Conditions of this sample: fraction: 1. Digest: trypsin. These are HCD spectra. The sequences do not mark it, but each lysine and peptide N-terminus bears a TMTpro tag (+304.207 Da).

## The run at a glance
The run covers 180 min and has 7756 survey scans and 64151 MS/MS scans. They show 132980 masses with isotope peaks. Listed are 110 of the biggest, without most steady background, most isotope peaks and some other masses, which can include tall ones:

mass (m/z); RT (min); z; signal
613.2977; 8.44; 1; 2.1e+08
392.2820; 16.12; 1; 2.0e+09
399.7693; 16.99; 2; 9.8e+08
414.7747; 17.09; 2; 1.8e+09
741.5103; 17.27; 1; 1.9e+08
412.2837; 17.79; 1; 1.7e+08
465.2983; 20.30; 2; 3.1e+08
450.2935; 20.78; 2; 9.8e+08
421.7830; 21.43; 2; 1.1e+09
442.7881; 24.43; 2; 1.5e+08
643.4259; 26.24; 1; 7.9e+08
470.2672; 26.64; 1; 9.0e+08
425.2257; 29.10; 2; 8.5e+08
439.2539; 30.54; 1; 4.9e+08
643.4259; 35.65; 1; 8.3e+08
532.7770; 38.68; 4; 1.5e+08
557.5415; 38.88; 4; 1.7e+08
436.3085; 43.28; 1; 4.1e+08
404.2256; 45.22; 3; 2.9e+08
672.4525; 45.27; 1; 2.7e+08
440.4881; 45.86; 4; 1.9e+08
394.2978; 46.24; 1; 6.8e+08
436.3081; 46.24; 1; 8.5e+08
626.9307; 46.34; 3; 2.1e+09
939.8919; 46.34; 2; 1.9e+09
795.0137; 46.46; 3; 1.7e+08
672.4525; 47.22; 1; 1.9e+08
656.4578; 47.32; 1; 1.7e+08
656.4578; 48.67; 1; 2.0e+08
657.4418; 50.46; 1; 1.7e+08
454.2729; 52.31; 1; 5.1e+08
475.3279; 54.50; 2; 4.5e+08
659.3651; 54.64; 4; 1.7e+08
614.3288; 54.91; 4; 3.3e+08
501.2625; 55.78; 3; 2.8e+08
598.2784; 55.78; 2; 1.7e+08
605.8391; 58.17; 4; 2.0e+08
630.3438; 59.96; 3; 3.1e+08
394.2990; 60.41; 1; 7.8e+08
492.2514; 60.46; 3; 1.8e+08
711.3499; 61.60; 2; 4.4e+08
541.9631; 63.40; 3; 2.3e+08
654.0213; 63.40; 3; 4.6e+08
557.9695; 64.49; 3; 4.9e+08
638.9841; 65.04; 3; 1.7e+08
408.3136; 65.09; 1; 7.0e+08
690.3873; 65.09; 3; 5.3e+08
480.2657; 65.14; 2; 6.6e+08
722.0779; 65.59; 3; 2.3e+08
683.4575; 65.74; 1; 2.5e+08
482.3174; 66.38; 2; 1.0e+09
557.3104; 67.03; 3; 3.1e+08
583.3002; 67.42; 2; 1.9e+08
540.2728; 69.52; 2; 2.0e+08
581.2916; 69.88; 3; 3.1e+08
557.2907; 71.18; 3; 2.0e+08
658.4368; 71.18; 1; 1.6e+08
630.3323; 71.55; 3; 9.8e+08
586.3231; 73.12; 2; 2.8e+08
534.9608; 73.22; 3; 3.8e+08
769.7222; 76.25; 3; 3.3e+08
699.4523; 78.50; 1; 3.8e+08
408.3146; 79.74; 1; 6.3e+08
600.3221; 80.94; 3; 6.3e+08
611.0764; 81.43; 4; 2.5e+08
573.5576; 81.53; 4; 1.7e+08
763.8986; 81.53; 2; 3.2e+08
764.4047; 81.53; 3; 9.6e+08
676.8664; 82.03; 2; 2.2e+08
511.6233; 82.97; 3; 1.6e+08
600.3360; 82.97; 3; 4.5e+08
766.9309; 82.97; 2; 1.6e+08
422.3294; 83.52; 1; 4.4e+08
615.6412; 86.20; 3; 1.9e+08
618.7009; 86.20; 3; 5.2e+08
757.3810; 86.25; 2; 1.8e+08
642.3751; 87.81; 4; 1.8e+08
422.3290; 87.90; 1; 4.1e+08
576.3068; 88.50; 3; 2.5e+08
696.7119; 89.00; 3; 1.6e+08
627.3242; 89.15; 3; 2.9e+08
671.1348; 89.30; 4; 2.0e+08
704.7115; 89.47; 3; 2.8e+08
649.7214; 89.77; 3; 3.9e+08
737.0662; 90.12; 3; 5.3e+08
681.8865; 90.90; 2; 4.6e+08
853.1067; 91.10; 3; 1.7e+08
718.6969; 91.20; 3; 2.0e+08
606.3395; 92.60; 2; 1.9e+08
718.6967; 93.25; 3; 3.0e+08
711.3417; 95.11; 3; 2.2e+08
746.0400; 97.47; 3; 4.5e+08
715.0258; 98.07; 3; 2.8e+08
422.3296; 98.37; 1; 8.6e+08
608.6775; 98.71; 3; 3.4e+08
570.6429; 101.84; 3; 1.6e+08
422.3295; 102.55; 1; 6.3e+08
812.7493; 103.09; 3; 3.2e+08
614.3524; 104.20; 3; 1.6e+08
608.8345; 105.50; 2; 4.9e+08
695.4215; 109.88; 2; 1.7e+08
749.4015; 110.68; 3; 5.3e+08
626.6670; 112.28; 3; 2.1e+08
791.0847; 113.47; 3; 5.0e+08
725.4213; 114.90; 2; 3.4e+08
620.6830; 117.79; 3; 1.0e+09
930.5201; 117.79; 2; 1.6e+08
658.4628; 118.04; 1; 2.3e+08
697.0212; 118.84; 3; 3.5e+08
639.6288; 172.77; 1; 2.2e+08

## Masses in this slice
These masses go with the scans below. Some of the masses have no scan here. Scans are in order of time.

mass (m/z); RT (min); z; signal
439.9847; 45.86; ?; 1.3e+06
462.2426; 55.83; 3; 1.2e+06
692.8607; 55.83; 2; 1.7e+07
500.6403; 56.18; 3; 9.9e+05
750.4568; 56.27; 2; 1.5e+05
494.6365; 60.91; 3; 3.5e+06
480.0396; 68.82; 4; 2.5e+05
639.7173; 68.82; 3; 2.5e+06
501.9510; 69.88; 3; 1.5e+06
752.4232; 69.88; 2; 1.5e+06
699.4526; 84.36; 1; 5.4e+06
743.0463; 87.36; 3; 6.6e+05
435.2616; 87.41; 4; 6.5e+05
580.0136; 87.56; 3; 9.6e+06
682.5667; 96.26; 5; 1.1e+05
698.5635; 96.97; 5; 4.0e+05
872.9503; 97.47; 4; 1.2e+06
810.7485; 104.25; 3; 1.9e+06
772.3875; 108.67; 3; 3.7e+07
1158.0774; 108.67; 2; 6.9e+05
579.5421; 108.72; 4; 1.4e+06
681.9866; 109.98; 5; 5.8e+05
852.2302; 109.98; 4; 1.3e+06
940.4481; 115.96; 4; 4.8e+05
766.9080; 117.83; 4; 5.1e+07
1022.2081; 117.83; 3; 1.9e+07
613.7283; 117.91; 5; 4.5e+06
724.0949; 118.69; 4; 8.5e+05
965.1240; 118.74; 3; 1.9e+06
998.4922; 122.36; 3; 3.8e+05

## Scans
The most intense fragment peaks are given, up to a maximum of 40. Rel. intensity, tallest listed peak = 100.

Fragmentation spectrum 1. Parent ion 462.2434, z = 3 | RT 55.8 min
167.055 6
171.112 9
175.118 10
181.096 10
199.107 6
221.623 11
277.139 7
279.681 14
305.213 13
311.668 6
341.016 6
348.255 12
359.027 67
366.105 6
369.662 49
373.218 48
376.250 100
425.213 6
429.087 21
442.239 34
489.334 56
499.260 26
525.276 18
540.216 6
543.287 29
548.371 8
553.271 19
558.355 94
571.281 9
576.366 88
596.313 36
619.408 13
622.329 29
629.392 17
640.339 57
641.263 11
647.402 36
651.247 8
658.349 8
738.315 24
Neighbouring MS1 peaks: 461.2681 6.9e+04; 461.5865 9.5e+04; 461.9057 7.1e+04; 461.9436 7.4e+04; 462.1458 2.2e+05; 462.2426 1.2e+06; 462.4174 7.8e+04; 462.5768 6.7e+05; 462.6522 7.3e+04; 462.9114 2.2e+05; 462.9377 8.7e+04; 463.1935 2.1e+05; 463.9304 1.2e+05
ID: AISAPTS(+79.97)PTR
Confidence: confident, 98%
Other contenders: none in contention
Fragment matches:
175.118 → y1 +R
373.218 → y3 +PT
540.216 → y4 +S(+79.97)
641.263 → y5 +T
738.315 → y6 +P
369.662 → y6 2+
376.250 → b1 +A
489.334 → b2 +I
576.366 → b3 +S
647.402 → b4 +A
442.239 → y4-H3PO4
221.623 → y4-H3PO4 2+
543.287 → y5-H3PO4
640.339 → y6-H3PO4
558.355 → b3-H2O
629.392 → b4-H2O
348.255 → a1
548.371 → a3
619.408 → a4
171.112 → internal PT-CO
181.096 → internal PT-H2O
199.107 → internal PT
366.105 → internal PTS(+79.97)
305.213 → cleaved tag

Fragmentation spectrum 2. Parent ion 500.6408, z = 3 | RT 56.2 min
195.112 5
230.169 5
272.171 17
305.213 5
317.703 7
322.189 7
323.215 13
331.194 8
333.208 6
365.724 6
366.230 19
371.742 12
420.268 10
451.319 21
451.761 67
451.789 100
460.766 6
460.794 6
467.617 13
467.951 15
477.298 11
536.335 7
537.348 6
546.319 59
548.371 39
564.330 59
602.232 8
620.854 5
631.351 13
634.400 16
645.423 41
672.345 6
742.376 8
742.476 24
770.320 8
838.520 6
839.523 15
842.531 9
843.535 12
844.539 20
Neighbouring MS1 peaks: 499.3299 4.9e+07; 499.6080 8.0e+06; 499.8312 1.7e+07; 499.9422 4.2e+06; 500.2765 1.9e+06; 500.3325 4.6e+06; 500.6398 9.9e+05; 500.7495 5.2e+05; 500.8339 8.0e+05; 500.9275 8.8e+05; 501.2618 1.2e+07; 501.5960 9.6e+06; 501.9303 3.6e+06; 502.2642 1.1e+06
ID: TASPPPPPK
Confidence: confident, 99%
Other contenders: none in contention
Fragment matches:
451.319 → y1 +K
548.371 → y2 +P
645.423 → y3 +P
323.215 → y3 2+
742.476 → y4 +P
371.742 → y4 2+
839.523 → y5 +P
420.268 → y5 2+
477.298 → b2 +TA
564.330 → b3 +S
546.319 → b3-H2O
536.335 → a3
195.112 → internal PP
305.213 → cleaved tag

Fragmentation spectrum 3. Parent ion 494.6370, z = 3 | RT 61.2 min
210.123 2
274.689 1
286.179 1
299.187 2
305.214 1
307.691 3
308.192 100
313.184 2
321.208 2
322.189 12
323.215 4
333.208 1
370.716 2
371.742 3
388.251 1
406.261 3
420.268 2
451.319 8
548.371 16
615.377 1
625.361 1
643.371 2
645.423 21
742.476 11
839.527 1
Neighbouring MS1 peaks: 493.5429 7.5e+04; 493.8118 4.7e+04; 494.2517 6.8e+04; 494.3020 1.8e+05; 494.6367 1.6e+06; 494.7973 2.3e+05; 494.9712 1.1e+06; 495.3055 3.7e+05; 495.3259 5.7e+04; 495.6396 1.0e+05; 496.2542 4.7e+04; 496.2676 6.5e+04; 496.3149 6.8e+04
Compared with scan 2, this peptide measures about 18.01 Da lighter. The peaks in common include scan 2's y1, y2, y3, y3 2+, y4, y4 2+, y5 and y5 2+.
ID: TAS(-18.01)PPPPPK
Confidence: leaning, 80%
Other contenders: none in contention
Fragment matches:
451.319 → y1 +K
548.371 → y2 +P
274.689 → y2 2+
645.423 → y3 +P
323.215 → y3 2+
742.476 → y4 +P
371.742 → y4 2+
839.527 → y5 +P
420.268 → y5 2+
406.261 → b1 +T
643.371 → b4 +AS(-18.01)P
625.361 → b4-H2O
615.377 → a4
305.214 → cleaved tag

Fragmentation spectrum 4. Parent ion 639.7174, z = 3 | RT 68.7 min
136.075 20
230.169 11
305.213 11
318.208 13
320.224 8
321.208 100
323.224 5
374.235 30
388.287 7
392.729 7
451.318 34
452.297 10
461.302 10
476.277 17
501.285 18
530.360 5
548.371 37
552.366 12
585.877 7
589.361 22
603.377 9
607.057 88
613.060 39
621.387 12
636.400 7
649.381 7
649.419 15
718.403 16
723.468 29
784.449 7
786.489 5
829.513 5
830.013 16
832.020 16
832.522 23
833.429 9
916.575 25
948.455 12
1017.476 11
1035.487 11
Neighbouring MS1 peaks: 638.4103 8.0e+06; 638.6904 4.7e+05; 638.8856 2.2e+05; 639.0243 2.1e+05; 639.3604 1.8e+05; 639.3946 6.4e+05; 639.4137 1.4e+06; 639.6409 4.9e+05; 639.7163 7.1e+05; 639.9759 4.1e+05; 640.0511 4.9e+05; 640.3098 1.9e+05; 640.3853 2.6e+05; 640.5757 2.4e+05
ID: S(+79.97)PKPAVTPK
Confidence: confident, 99%
Other contenders: none in contention
Fragment matches:
451.318 → y1 +K
548.371 → y2 +P
649.419 → y3 +T
916.575 → y6 +PAV
723.468 → y8 2+ +PK
501.285 → b3 2+ +S(+79.97)PK
530.360 → y2-H2O
452.297 → b3-H3PO4 2+
585.877 → b6-H3PO4 2+
636.400 → b7-H3PO4 2+
607.057 → parent-H3PO4 3+
305.213 → cleaved tag

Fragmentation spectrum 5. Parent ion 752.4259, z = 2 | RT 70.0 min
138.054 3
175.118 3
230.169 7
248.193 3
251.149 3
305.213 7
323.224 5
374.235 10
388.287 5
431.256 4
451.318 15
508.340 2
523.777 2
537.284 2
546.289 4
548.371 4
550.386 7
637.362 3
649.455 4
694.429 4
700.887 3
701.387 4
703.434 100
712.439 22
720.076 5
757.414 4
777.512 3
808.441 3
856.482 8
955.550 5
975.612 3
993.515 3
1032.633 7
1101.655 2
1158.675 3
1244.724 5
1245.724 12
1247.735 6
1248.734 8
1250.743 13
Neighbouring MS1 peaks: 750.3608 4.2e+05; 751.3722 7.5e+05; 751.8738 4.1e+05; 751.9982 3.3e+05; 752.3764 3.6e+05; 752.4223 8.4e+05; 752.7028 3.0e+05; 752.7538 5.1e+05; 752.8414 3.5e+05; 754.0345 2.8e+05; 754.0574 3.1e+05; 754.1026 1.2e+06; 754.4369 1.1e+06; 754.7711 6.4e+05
ID: S(+79.97)GPTGAVVK
Confidence: confident, 99%
Other contenders: none in contention
Fragment matches:
451.318 → y1 +K
550.386 → y2 +V
649.455 → y3 +V
777.512 → y5 +GA
975.612 → y7 +PT
1032.633 → y8 +G
431.256 → b2-H3PO4
757.414 → b6-H3PO4
856.482 → b7-H3PO4
955.550 → b8-H3PO4
703.434 → parent-H3PO4 2+
305.213 → cleaved tag

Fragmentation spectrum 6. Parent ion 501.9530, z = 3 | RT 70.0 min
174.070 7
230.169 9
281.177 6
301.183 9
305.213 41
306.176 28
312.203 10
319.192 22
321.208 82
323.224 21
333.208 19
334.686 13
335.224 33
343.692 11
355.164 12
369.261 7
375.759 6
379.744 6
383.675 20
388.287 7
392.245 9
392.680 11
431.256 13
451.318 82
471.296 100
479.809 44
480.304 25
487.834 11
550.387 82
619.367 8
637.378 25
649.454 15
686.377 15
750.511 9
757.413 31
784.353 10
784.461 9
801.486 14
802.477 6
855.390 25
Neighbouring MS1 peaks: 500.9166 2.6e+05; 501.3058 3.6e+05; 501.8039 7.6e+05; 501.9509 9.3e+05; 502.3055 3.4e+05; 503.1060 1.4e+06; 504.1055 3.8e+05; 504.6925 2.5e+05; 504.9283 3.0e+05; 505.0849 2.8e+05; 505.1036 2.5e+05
The same neutral mass as scan 5, in a different charge state and at about the same time. A modification may sit on another residue here, which would move the fragments between the two sites. Recurring here: that scan's y1, y2 and y3.
ID: SGPT(+79.97)GAVVK
Confidence: leaning, 70%
Other contenders: S(+79.97)GPTGAVVK - doubtful, 15%
Positional isomers that this scan does not fully resolve.
Fragment matches for the first candidate:
451.318 → y1 +K
550.387 → y2 +V
649.454 → y3 +V
392.245 → b1 +S
784.353 → b5
855.390 → b6 +A
431.256 → b2-H2O
686.377 → b5-H3PO4
757.413 → b6-H3PO4
305.213 → cleaved tag

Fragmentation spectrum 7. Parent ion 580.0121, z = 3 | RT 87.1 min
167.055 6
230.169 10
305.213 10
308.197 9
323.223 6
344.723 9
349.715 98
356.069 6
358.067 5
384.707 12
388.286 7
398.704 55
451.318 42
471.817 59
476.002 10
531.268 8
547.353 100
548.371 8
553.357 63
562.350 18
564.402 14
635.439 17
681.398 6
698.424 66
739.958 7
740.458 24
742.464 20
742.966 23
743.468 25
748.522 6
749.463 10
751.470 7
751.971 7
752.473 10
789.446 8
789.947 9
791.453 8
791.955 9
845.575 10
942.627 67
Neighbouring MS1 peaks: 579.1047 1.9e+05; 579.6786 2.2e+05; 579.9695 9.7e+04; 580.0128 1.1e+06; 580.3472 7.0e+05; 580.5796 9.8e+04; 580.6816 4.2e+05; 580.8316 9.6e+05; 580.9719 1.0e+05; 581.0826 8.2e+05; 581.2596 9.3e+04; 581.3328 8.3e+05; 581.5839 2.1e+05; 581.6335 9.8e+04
ID: GPRT(+79.97)PPLAIK
Confidence: confident, 99%
Other contenders: none in contention
Fragment matches:
451.318 → y1 +K
564.402 → y2 +I
635.439 → y3 +A
748.522 → y4 +L
845.575 → y5 +P
942.627 → y6 +P
471.817 → y6 2+
308.197 → b3 2+ +GPR
398.704 → b4 2+ +T(+79.97)
698.424 → b4-H3PO4
349.715 → b4-H3PO4 2+
547.353 → parent-H3PO4 3+
305.213 → cleaved tag

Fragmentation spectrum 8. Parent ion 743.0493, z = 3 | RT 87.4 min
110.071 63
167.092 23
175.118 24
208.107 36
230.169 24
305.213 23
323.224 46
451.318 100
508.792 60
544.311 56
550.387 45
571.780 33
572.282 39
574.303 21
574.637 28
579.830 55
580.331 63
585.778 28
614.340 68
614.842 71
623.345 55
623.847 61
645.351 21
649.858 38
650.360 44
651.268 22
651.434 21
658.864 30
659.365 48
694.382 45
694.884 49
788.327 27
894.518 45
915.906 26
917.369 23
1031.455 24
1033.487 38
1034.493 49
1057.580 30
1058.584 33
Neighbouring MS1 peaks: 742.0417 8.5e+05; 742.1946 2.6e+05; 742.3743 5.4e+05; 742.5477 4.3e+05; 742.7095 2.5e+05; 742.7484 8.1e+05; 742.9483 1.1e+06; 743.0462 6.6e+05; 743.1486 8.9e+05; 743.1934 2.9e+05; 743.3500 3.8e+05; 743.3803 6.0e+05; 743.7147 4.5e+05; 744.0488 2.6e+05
ID: VY(+79.97)ESIGHYGGETVK
Confidence: fairly confident, 85%
Other contenders: none in contention
Fragment matches:
451.318 → y1 +K
550.387 → y2 +V
651.434 → y3 +T
894.518 → y6 +GGE
1057.580 → y7 +Y
1033.487 → b6
585.778 → b7 2+ +H
110.071 → imm. H
305.213 → cleaved tag
1058.584 → y7 iso1

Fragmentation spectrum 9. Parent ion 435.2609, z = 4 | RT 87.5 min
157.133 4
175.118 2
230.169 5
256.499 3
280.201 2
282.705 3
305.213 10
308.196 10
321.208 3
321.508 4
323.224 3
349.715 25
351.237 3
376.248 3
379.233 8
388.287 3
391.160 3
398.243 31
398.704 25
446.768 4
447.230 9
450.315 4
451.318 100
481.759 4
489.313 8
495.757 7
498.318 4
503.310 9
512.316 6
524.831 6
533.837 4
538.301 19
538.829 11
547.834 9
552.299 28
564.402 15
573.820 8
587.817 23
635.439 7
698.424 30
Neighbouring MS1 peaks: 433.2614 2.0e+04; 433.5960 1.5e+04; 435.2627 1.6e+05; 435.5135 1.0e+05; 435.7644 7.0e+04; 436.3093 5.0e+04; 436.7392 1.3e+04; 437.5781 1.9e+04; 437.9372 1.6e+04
The same neutral mass as scan 7, in a different charge state and at about the same time. Shared peaks include scan 7's b3 2+, b4 2+, y1, y2 and y3.
ID: GPRT(+79.97)PPLAIK
Confidence: confident, 98%
Other contenders: none in contention
Fragment matches:
451.318 → y1 +K
564.402 → y2 +I
282.705 → y2 2+
635.439 → y3 +A
308.196 → b3 2+ +GPR
398.704 → b4 2+ +T(+79.97)
447.230 → b5 2+ +P
495.757 → b6 2+ +P
552.299 → b7 2+ +L
587.817 → b8 2+ +A
698.424 → b4-H3PO4
349.715 → b4-H3PO4 2+
398.243 → b5-H3PO4 2+
446.768 → b6-H3PO4 2+
503.310 → b7-H3PO4 2+
538.829 → b8-H3PO4 2+
379.233 → internal PPLA
305.213 → cleaved tag

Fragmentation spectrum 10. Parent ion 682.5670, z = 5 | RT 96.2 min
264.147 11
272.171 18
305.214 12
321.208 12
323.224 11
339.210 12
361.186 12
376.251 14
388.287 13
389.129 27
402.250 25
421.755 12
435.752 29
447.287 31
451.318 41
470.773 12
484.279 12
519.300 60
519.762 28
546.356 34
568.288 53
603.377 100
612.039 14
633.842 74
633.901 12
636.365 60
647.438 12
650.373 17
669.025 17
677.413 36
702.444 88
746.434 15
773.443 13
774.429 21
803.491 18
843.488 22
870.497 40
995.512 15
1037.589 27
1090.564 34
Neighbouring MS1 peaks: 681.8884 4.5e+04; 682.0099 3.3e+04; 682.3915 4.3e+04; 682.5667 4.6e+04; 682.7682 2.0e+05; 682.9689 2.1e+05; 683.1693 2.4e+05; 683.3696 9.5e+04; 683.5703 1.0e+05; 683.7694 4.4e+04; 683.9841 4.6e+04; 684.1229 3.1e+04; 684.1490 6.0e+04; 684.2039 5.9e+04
ID: AAVGVTGNDITTPPNKEPPPS(+79.97)PEK
Confidence: confident, 99%
Other contenders: none in contention
Fragment matches:
451.318 → y1 +K
677.413 → y3 +PE
339.210 → y3 2+
519.762 → y6 2+ +PPS(+79.97)
568.288 → y7 2+ +P
669.025 → y12 3+
376.251 → b1 +A
447.287 → b2 +A
546.356 → b3 +V
603.377 → b4 +G
702.444 → b5 +V
803.491 → b6 +T
746.434 → y4-H3PO4
843.488 → y5-H3PO4
470.773 → y6-H3PO4 2+
1037.589 → y7-H3PO4
519.300 → y7-H3PO4 2+
773.443 → internal PNKE
870.497 → internal PPNKE
305.214 → cleaved tag

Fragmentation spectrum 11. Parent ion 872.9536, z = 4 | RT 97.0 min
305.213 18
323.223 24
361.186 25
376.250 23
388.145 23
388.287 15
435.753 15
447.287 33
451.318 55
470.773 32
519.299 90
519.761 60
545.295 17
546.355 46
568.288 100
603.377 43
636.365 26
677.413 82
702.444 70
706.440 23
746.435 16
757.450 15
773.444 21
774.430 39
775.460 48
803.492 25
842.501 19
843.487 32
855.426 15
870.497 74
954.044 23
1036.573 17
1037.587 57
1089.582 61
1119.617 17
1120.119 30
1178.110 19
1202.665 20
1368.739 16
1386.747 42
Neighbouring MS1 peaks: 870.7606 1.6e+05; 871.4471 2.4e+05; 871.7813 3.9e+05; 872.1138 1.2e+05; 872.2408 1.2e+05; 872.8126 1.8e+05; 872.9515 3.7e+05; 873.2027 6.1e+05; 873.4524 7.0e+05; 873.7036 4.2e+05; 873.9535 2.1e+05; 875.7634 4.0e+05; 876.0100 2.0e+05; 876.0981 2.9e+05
Relative to scan 10, this peptide measures about 79.99 Da heavier. Recurring here: scan 10's b3, b4, b5, b6, y1, y3, y6 2+ and y7 2+.
ID: AAVGVTGNDITT(+79.97)PPNKEPPPS(+79.97)PEK
Confidence: leaning, 80%
Other contenders: AAVGVTGNDIT(+79.97)TPPNKEPPPS(+79.97)PEK - doubtful, 15%
Positional isomers that this scan does not fully resolve.
Fragment matches for the first candidate:
451.318 → y1 +K
677.413 → y3 +PE
519.761 → y6 2+ +PPS(+79.97)
568.288 → y7 2+ +P
376.250 → b1 +A
447.287 → b2 +A
546.355 → b3 +V
603.377 → b4 +G
702.444 → b5 +V
803.492 → b6 +T
1089.582 → b9 +GND
1202.665 → b10 +I
746.435 → y4-H3PO4
843.487 → y5-H3PO4
470.773 → y6-H3PO4 2+
1037.587 → y7-H3PO4
519.299 → y7-H3PO4 2+
954.044 → y12-H3PO4 2+
842.501 → b7-H2O
1386.747 → b12-H3PO4
388.145 → internal TGND
773.444 → internal PNKE
870.497 → internal PPNKE
305.213 → cleaved tag

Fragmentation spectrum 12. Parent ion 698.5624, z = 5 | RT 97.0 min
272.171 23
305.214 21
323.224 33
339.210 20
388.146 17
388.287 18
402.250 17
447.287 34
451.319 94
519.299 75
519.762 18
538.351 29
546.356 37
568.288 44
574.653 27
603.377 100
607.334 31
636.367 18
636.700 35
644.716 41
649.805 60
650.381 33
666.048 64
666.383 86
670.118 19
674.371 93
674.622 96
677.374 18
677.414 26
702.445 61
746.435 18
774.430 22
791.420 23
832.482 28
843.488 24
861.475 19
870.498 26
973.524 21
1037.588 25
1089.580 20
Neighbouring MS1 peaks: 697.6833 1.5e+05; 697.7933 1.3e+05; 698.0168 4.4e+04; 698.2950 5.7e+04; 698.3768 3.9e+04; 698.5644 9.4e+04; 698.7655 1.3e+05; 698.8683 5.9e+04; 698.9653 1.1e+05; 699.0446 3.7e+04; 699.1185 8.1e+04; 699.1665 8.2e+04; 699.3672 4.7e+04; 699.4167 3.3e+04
Compared with scan 10, this peptide measures about 79.98 Da heavier. Recurring here: that scan's b3, b4, b5, y1, y3, y3 2+, y6 2+ and y7 2+.
ID: AAVGVTGNDITT(+79.97)PPNKEPPPS(+79.97)PEK
Confidence: leaning, 70%
Other contenders: AAVGVTGNDIT(+79.97)TPPNKEPPPS(+79.97)PEK - doubtful, 15%
Positional isomers that this scan does not fully resolve.
Fragment matches for the first candidate:
451.319 → y1 +K
677.414 → y3 +PE
339.210 → y3 2+
519.762 → y6 2+ +PPS(+79.97)
568.288 → y7 2+ +P
447.287 → b2 +AA
546.356 → b3 +V
603.377 → b4 +G
702.445 → b5 +V
1089.580 → b9
746.435 → y4-H3PO4
843.488 → y5-H3PO4
1037.588 → y7-H3PO4
519.299 → y7-H3PO4 2+
388.146 → internal TGND
870.498 → internal PPNKE
305.214 → cleaved tag

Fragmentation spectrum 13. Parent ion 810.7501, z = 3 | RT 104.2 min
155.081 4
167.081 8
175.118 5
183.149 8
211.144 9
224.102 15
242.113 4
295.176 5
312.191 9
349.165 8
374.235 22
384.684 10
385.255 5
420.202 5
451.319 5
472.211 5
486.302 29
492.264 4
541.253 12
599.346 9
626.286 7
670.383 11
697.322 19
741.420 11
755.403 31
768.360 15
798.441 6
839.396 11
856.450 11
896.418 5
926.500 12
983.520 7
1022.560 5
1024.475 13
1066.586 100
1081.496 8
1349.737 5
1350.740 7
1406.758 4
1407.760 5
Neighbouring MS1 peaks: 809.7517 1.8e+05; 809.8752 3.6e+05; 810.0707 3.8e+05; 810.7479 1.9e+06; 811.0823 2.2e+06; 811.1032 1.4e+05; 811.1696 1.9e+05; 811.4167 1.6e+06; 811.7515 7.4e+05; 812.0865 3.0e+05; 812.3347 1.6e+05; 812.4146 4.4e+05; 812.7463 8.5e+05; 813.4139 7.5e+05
ID: S(+79.97)PGAAAGQGPSVPLTPGDTPIR
Confidence: confident, 99%
Other contenders: none in contention
Fragment matches:
175.118 → y1 +R
385.255 → y3 +PI
486.302 → y4 +T
755.403 → y7 +PGD
856.450 → y8 +T
1066.586 → y10 +PL
1349.737 → y13 +PSV
1406.758 → y14 +G
472.211 → b1 +S(+79.97)
626.286 → b3 +PG
697.322 → b4 +A
768.360 → b5 +A
839.396 → b6 +A
896.418 → b7 +G
1024.475 → b8 +Q
1081.496 → b9 +G
599.346 → b4-H3PO4
670.383 → b5-H3PO4
741.420 → b6-H3PO4
798.441 → b7-H3PO4
926.500 → b8-H3PO4
983.520 → b9-H3PO4
155.081 → internal PG
183.149 → internal PL-CO
211.144 → internal PL
224.102 → internal GPS-H2O
242.113 → internal GPS
312.191 → internal PLT
1350.740 → y13 iso1
1407.760 → y14 iso1

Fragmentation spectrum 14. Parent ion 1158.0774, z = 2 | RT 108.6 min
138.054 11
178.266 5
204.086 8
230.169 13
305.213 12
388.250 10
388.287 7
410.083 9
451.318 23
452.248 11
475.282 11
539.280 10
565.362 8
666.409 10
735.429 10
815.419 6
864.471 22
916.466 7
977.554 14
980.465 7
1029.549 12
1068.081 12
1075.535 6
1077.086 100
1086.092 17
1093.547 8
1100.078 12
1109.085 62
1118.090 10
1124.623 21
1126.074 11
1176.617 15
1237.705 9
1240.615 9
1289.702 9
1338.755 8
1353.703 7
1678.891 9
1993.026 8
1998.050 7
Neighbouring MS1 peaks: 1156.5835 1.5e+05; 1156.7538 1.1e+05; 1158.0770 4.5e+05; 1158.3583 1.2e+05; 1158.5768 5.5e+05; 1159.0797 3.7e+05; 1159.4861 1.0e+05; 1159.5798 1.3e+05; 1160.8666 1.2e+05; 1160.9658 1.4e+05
ID: M(+15.99)SPNETLFLES(+79.97)TNK
Confidence: confident, 98%
Other contenders: none in contention
Fragment matches:
451.318 → y1 +K
565.362 → y2 +N
666.409 → y3 +T
1075.535 → y6 +LES(+79.97)
452.248 → b1 +M(+15.99)
539.280 → b2 +S
980.465 → b6
1093.547 → b7 +L
1240.615 → b8 +F
1353.703 → b9 +L
735.429 → y4-H3PO4
864.471 → y5-H3PO4
977.554 → y6-H3PO4
1124.623 → y7-H3PO4
1237.705 → y8-H3PO4
1338.755 → y9-H3PO4
1678.891 → y12-H3PO4
475.282 → b2-CH4SO
815.419 → b5-CH4SO
916.466 → b6-CH4SO
1029.549 → b7-CH4SO
1176.617 → b8-CH4SO
1289.702 → b9-CH4SO
1109.085 → parent-H3PO4 2+
1126.074 → parent-CH4SO 2+
305.213 → cleaved tag

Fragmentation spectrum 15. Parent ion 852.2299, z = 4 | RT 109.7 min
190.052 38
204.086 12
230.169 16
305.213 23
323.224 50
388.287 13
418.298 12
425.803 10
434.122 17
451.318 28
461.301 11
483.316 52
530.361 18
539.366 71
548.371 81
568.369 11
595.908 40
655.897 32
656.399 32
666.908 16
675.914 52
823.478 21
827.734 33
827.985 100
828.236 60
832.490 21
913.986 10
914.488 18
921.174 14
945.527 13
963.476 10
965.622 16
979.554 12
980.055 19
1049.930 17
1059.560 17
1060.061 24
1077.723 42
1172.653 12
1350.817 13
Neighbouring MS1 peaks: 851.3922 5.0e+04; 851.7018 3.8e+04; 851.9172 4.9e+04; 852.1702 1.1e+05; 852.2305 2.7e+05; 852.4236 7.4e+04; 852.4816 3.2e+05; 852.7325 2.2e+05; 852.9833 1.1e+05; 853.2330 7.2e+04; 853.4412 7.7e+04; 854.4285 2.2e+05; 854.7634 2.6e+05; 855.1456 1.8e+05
ID: LKN(+0.98)GLS(+79.97)QPSEEEVDIPKPK
Confidence: leaning, 80%
Other contenders: none in contention
Fragment matches:
451.318 → y1 +K
548.371 → y2 +P
1077.723 → y4 +PK
539.366 → y4 2+
595.908 → y5 2+ +I
418.298 → b1 +L
425.803 → b2 2+ +K
965.622 → b3 +N(+0.98)
483.316 → b3 2+
568.369 → b5 2+ +GL
530.361 → y2-H2O
979.554 → y12-H2O 2+
980.055 → y12-NH3 2+
666.908 → b7-H3PO4 2+
823.478 → b10-H3PO4 2+
1059.560 → b14-H3PO4 2+
827.734 → parent-H3PO4 4+
305.213 → cleaved tag
827.985 → parent-H3PO4 4+ iso1
828.236 → parent-H3PO4 4+ iso2
1060.061 → b14-H3PO4 2+ iso1

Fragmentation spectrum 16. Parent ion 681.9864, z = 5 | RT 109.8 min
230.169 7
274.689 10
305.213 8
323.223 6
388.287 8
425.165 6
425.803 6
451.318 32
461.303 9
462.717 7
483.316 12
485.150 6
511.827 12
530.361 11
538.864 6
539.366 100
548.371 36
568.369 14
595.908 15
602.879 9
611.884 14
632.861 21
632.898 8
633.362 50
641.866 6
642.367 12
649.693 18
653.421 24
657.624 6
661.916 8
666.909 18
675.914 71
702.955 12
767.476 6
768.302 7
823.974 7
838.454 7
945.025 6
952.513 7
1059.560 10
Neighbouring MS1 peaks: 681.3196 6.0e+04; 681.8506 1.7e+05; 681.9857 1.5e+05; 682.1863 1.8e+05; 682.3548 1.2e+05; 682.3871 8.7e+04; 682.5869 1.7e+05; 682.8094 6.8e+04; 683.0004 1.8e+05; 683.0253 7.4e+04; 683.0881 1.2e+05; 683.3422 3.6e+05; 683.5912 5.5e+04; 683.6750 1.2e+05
ID: LKN(+0.98)GLSQPS(+79.97)EEEVDIPKPK
Confidence: fairly confident, 90%
Other contenders: none in contention
Fragment matches:
451.318 → y1 +K
548.371 → y2 +P
274.689 → y2 2+
539.366 → y4 2+ +PK
595.908 → y5 2+ +I
653.421 → y6 2+ +D
702.955 → y7 2+ +V
767.476 → y8 2+ +E
425.803 → b2 2+ +LK
483.316 → b3 2+ +N(+0.98)
511.827 → b4 2+ +G
568.369 → b5 2+ +L
611.884 → b6 2+ +S
675.914 → b7 2+ +Q
530.361 → y2-H2O
602.879 → b6-H2O 2+
666.909 → b7-H2O 2+
952.513 → b12-H3PO4 2+
1059.560 → b14-H3PO4 2+
305.213 → cleaved tag

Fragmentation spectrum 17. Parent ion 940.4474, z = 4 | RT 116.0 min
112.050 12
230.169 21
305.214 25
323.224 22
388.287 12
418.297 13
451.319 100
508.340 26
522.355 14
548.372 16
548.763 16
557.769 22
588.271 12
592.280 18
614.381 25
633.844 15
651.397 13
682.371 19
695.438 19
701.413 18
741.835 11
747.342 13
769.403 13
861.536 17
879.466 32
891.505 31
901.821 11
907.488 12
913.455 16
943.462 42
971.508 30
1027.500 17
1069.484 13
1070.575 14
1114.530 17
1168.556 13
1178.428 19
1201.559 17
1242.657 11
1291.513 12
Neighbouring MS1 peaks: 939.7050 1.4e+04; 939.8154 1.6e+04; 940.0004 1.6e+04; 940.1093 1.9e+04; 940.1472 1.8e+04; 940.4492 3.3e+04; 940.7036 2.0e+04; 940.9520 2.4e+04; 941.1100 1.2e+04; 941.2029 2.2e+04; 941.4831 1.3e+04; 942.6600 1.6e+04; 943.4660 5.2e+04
ID: TEFSGSNSSSETVLSSSAQDITAVNS(+79.97)SSYK
Confidence: tentative, 45%
Other contenders: TEFSGSNSSSETVLSSSAQDITAVNSS(+79.97)SYK - tentative, 40%
Positional isomers that this scan does not fully resolve.
Fragment matches for the first candidate:
451.319 → y1 +K
614.381 → y2 +Y
701.413 → y3 +S
1069.484 → y6 +NS(+79.97)S
1168.556 → y7 +V
682.371 → b3 +TEF
769.403 → b4 +S
913.455 → b6 +GS
1027.500 → b7 +N
1114.530 → b8 +S
1201.559 → b9 +S
971.508 → y6-H3PO4
1070.575 → y7-H3PO4
1242.657 → y9-H3PO4
305.214 → cleaved tag

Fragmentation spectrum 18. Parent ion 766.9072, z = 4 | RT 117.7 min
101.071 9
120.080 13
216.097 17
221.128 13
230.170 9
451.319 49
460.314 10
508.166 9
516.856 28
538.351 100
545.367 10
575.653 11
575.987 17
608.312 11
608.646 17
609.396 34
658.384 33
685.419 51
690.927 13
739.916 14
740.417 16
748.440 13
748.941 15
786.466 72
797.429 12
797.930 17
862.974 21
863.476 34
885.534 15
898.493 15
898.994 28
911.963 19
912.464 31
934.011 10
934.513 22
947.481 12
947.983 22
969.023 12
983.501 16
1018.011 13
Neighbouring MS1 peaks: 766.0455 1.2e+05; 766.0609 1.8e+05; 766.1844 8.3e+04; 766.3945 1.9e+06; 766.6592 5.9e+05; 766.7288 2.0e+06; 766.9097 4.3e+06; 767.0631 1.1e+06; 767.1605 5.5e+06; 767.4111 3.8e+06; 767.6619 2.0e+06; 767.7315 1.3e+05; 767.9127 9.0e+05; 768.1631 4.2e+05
ID: KLS(+79.97)IGQYDNDAASQVTFSK
Confidence: fairly confident, 95%
Other contenders: none in contention
Fragment matches:
451.319 → y1 +K
538.351 → y2 +S
685.419 → y3 +F
786.466 → y4 +T
885.534 → y5 +V
658.384 → b6 2+
739.916 → b7 2+ +Y
797.429 → b8 2+ +D
911.963 → b10 2+ +ND
947.481 → b11 2+ +A
460.314 → b3-H3PO4 2+
516.856 → b4-H3PO4 2+
545.367 → b5-H3PO4 2+
609.396 → b6-H3PO4 2+
690.927 → b7-H3PO4 2+
748.440 → b8-H3PO4 2+
862.974 → b10-H3PO4 2+
898.493 → b11-H3PO4 2+
934.011 → b12-H3PO4 2+
1018.011 → b13-NH3 2+
216.097 → internal SQ
508.166 → internal YDND
101.071 → imm. Q
120.080 → imm. F
740.417 → b7 2+ iso1
748.941 → b8-H3PO4 2+ iso1
797.930 → b8 2+ iso1
863.476 → b10-H3PO4 2+ iso1
898.994 → b11-H3PO4 2+ iso1
912.464 → b10 2+ iso1
947.983 → b11 2+ iso1

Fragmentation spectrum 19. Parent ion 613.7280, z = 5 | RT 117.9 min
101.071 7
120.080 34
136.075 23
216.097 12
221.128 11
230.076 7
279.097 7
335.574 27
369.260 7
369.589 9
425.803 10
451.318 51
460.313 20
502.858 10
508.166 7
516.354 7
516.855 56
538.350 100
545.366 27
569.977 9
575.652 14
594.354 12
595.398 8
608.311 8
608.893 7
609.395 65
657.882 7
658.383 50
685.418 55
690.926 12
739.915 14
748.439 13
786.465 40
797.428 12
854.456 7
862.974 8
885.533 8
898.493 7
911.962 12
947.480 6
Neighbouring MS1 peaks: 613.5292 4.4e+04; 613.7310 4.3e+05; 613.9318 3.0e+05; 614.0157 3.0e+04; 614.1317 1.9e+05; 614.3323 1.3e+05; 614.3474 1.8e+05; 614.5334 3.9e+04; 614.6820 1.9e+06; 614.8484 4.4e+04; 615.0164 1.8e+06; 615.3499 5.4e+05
Same neutral mass as scan 18, at another charge and at about the same time. The peaks in common include that scan's b8 2+, b10 2+, b11 2+, y1, y2, y3, y4 and y5.
ID: KLS(+79.97)IGQYDNDAASQVTFSK
Confidence: confident, 98%
Other contenders: none in contention
Fragment matches:
451.318 → y1 +K
538.350 → y2 +S
685.418 → y3 +F
786.465 → y4 +T
885.533 → y5 +V
369.260 → b1 2+ +K
425.803 → b2 2+ +L
594.354 → b5 2+ +S(+79.97)IG
658.383 → b6 2+ +Q
739.915 → b7 2+ +Y
797.428 → b8 2+ +D
854.456 → b9 2+ +N
911.962 → b10 2+ +D
947.480 → b11 2+ +A
460.313 → b3-H3PO4 2+
516.855 → b4-H3PO4 2+
545.366 → b5-H3PO4 2+
609.395 → b6-H3PO4 2+
690.926 → b7-H3PO4 2+
748.439 → b8-H3PO4 2+
862.974 → b10-H3PO4 2+
898.493 → b11-H3PO4 2+
216.097 → internal SQ
230.076 → internal DN
279.097 → internal YD
508.166 → internal YDND
101.071 → imm. Q
120.080 → imm. F
136.075 → imm. Y

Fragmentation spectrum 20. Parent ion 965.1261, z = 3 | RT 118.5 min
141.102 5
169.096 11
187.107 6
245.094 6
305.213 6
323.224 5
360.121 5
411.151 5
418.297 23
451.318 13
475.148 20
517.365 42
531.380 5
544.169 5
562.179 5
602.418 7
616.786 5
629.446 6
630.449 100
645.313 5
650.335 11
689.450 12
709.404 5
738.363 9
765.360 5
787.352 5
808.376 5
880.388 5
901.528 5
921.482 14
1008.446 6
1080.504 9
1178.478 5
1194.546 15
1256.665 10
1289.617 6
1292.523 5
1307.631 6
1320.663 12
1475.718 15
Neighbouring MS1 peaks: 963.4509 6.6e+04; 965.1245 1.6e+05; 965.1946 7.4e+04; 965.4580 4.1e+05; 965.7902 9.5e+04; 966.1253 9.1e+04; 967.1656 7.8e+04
ID: LVLPM(+15.99)DDSEPALNSLDDTRHS(+79.97)PA
Confidence: fairly confident, 90%
Other contenders: LVLPM(+15.99)DDSEPALNSLDDT(+79.97)RHSPA - doubtful, 5%
Positional isomers that this scan does not fully resolve.
Fragment matches for the first candidate:
187.107 → y2 +PA
1178.478 → y10
1292.523 → y11 +N
787.352 → y14 2+ +PAL
418.297 → b1 +L
517.365 → b2 +V
630.449 → b3 +L
1320.663 → b9
169.096 → y2-H2O
650.335 → y6-H3PO4
765.360 → y7-H3PO4
880.388 → y8-H3PO4
1080.504 → y10-H3PO4
1194.546 → y11-H3PO4
1307.631 → y12-H3PO4
1475.718 → y14-H3PO4
738.363 → y14-H3PO4 2+
1256.665 → b9-CH4SO
245.094 → internal PM(+15.99)
360.121 → internal PM(+15.99)D
475.148 → internal PM(+15.99)DD
562.179 → internal PM(+15.99)DDS
305.213 → cleaved tag

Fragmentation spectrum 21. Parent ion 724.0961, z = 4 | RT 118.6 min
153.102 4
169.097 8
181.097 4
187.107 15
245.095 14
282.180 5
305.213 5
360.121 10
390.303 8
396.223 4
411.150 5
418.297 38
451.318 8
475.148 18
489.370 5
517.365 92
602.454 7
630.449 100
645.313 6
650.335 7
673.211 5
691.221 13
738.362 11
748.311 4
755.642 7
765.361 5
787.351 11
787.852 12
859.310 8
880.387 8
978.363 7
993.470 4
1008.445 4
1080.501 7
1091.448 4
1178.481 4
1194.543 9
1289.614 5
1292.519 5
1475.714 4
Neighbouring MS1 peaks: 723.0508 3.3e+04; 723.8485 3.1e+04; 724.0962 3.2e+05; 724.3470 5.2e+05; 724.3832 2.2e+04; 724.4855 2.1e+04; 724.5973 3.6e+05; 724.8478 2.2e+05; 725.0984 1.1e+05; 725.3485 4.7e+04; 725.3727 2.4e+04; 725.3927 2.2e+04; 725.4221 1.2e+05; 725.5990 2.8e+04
The same neutral mass as scan 20, at another charge and at about the same time. Shared peaks include that scan's b1, b2, b3, y2, y10, y11 and y14 2+.
ID: LVLPM(+15.99)DDSEPALNSLDDTRHS(+79.97)PA
Confidence: fairly confident, 90%
Other contenders: LVLPM(+15.99)DDSEPALNSLDDT(+79.97)RHSPA - doubtful, 5%
Positional isomers that this scan does not fully resolve.
Fragment matches for the first candidate:
187.107 → y2 +PA
748.311 → y6
978.363 → y8 +DD
1091.448 → y9 +L
1178.481 → y10 +S
1292.519 → y11 +N
787.351 → y14 2+ +PAL
418.297 → b1 +L
517.365 → b2 +V
630.449 → b3 +L
169.097 → y2-H2O
650.335 → y6-H3PO4
765.361 → y7-H3PO4
880.387 → y8-H3PO4
993.470 → y9-H3PO4
1080.501 → y10-H3PO4
1194.543 → y11-H3PO4
1475.714 → y14-H3PO4
738.362 → y14-H3PO4 2+
390.303 → a1
489.370 → a2
602.454 → a3
245.095 → internal PM(+15.99)
282.180 → internal PAL
360.121 → internal PM(+15.99)D
396.223 → internal PALN
475.148 → internal PM(+15.99)DD
691.221 → internal PM(+15.99)DDSE
305.213 → cleaved tag
787.852 → y14 2+ iso1

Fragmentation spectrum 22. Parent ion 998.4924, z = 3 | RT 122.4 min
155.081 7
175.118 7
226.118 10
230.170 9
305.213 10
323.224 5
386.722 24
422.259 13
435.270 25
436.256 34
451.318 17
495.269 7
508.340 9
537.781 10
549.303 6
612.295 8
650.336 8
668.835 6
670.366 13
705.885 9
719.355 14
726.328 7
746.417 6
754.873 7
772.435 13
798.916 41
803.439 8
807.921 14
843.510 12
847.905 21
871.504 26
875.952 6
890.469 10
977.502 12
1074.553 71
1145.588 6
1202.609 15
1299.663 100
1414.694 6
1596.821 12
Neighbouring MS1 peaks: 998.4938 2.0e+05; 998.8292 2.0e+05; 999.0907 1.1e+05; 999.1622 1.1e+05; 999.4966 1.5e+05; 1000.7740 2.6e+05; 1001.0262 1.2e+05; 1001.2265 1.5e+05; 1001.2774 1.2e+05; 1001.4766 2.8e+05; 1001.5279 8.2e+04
ID: QRNS(+79.97)VPELEAADPGAPSSGPVDLFR
Confidence: leaning, 75%
Other contenders: none in contention
Fragment matches:
175.118 → y1 +R
435.270 → y3 +LF
746.417 → y6 +PVD
803.439 → y7 +G
890.469 → y8 +S
977.502 → y9 +S
1074.553 → y10 +P
537.781 → y10 2+
1145.588 → y11 +A
1202.609 → y12 +G
1299.663 → y13 +P
650.336 → y13 2+
1414.694 → y14 +D
719.355 → b9 2+
754.873 → b10 2+ +A
847.905 → b12 2+ +AD
772.435 → b4-H3PO4
386.722 → b4-H3PO4 2+
871.504 → b5-H3PO4
436.256 → b5-H3PO4 2+
549.303 → b7-H3PO4 2+
670.366 → b9-H3PO4 2+
705.885 → b10-H3PO4 2+
1596.821 → b12-H3PO4
798.916 → b12-H3PO4 2+
875.952 → b14-H3PO4 2+
155.081 → internal PG
226.118 → internal PGA
305.213 → cleaved tag

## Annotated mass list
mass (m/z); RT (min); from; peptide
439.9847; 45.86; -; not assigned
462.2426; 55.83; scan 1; AISAPTS(+79.97)PTR
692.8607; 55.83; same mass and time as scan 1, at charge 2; AISAPTS(+79.97)PTR
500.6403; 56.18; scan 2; TASPPPPPK
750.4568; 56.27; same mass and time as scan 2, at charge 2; TASPPPPPK
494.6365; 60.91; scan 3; TAS(-18.01)PPPPPK (uncertain)
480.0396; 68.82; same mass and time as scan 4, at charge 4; S(+79.97)PKPAVTPK
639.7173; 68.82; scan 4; S(+79.97)PKPAVTPK
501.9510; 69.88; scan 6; SGPT(+79.97)GAVVK (site uncertain)
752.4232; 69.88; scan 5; S(+79.97)GPTGAVVK
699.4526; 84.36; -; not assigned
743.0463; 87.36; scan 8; VY(+79.97)ESIGHYGGETVK
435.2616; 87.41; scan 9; GPRT(+79.97)PPLAIK
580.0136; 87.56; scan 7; GPRT(+79.97)PPLAIK
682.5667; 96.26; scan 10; AAVGVTGNDITTPPNKEPPPS(+79.97)PEK
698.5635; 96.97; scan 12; AAVGVTGNDITT(+79.97)PPNKEPPPS(+79.97)PEK (site uncertain)
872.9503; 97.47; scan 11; AAVGVTGNDITT(+79.97)PPNKEPPPS(+79.97)PEK (site uncertain)
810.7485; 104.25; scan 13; S(+79.97)PGAAAGQGPSVPLTPGDTPIR
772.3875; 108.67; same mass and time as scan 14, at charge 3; M(+15.99)SPNETLFLES(+79.97)TNK
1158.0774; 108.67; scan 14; M(+15.99)SPNETLFLES(+79.97)TNK
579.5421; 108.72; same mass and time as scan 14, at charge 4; M(+15.99)SPNETLFLES(+79.97)TNK
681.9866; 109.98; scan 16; LKN(+0.98)GLSQPS(+79.97)EEEVDIPKPK
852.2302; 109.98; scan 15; LKN(+0.98)GLS(+79.97)QPSEEEVDIPKPK (uncertain)
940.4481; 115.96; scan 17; TEFSGSNSSSETVLSSSAQDITAVNS(+79.97)SSYK (site uncertain)
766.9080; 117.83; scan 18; KLS(+79.97)IGQYDNDAASQVTFSK
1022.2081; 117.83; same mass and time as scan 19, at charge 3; KLS(+79.97)IGQYDNDAASQVTFSK
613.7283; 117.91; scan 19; KLS(+79.97)IGQYDNDAASQVTFSK
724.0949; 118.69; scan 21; LVLPM(+15.99)DDSEPALNSLDDTRHS(+79.97)PA (site uncertain)
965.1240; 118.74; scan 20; LVLPM(+15.99)DDSEPALNSLDDTRHS(+79.97)PA (site uncertain)
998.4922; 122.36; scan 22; QRNS(+79.97)VPELEAADPGAPSSGPVDLFR (uncertain)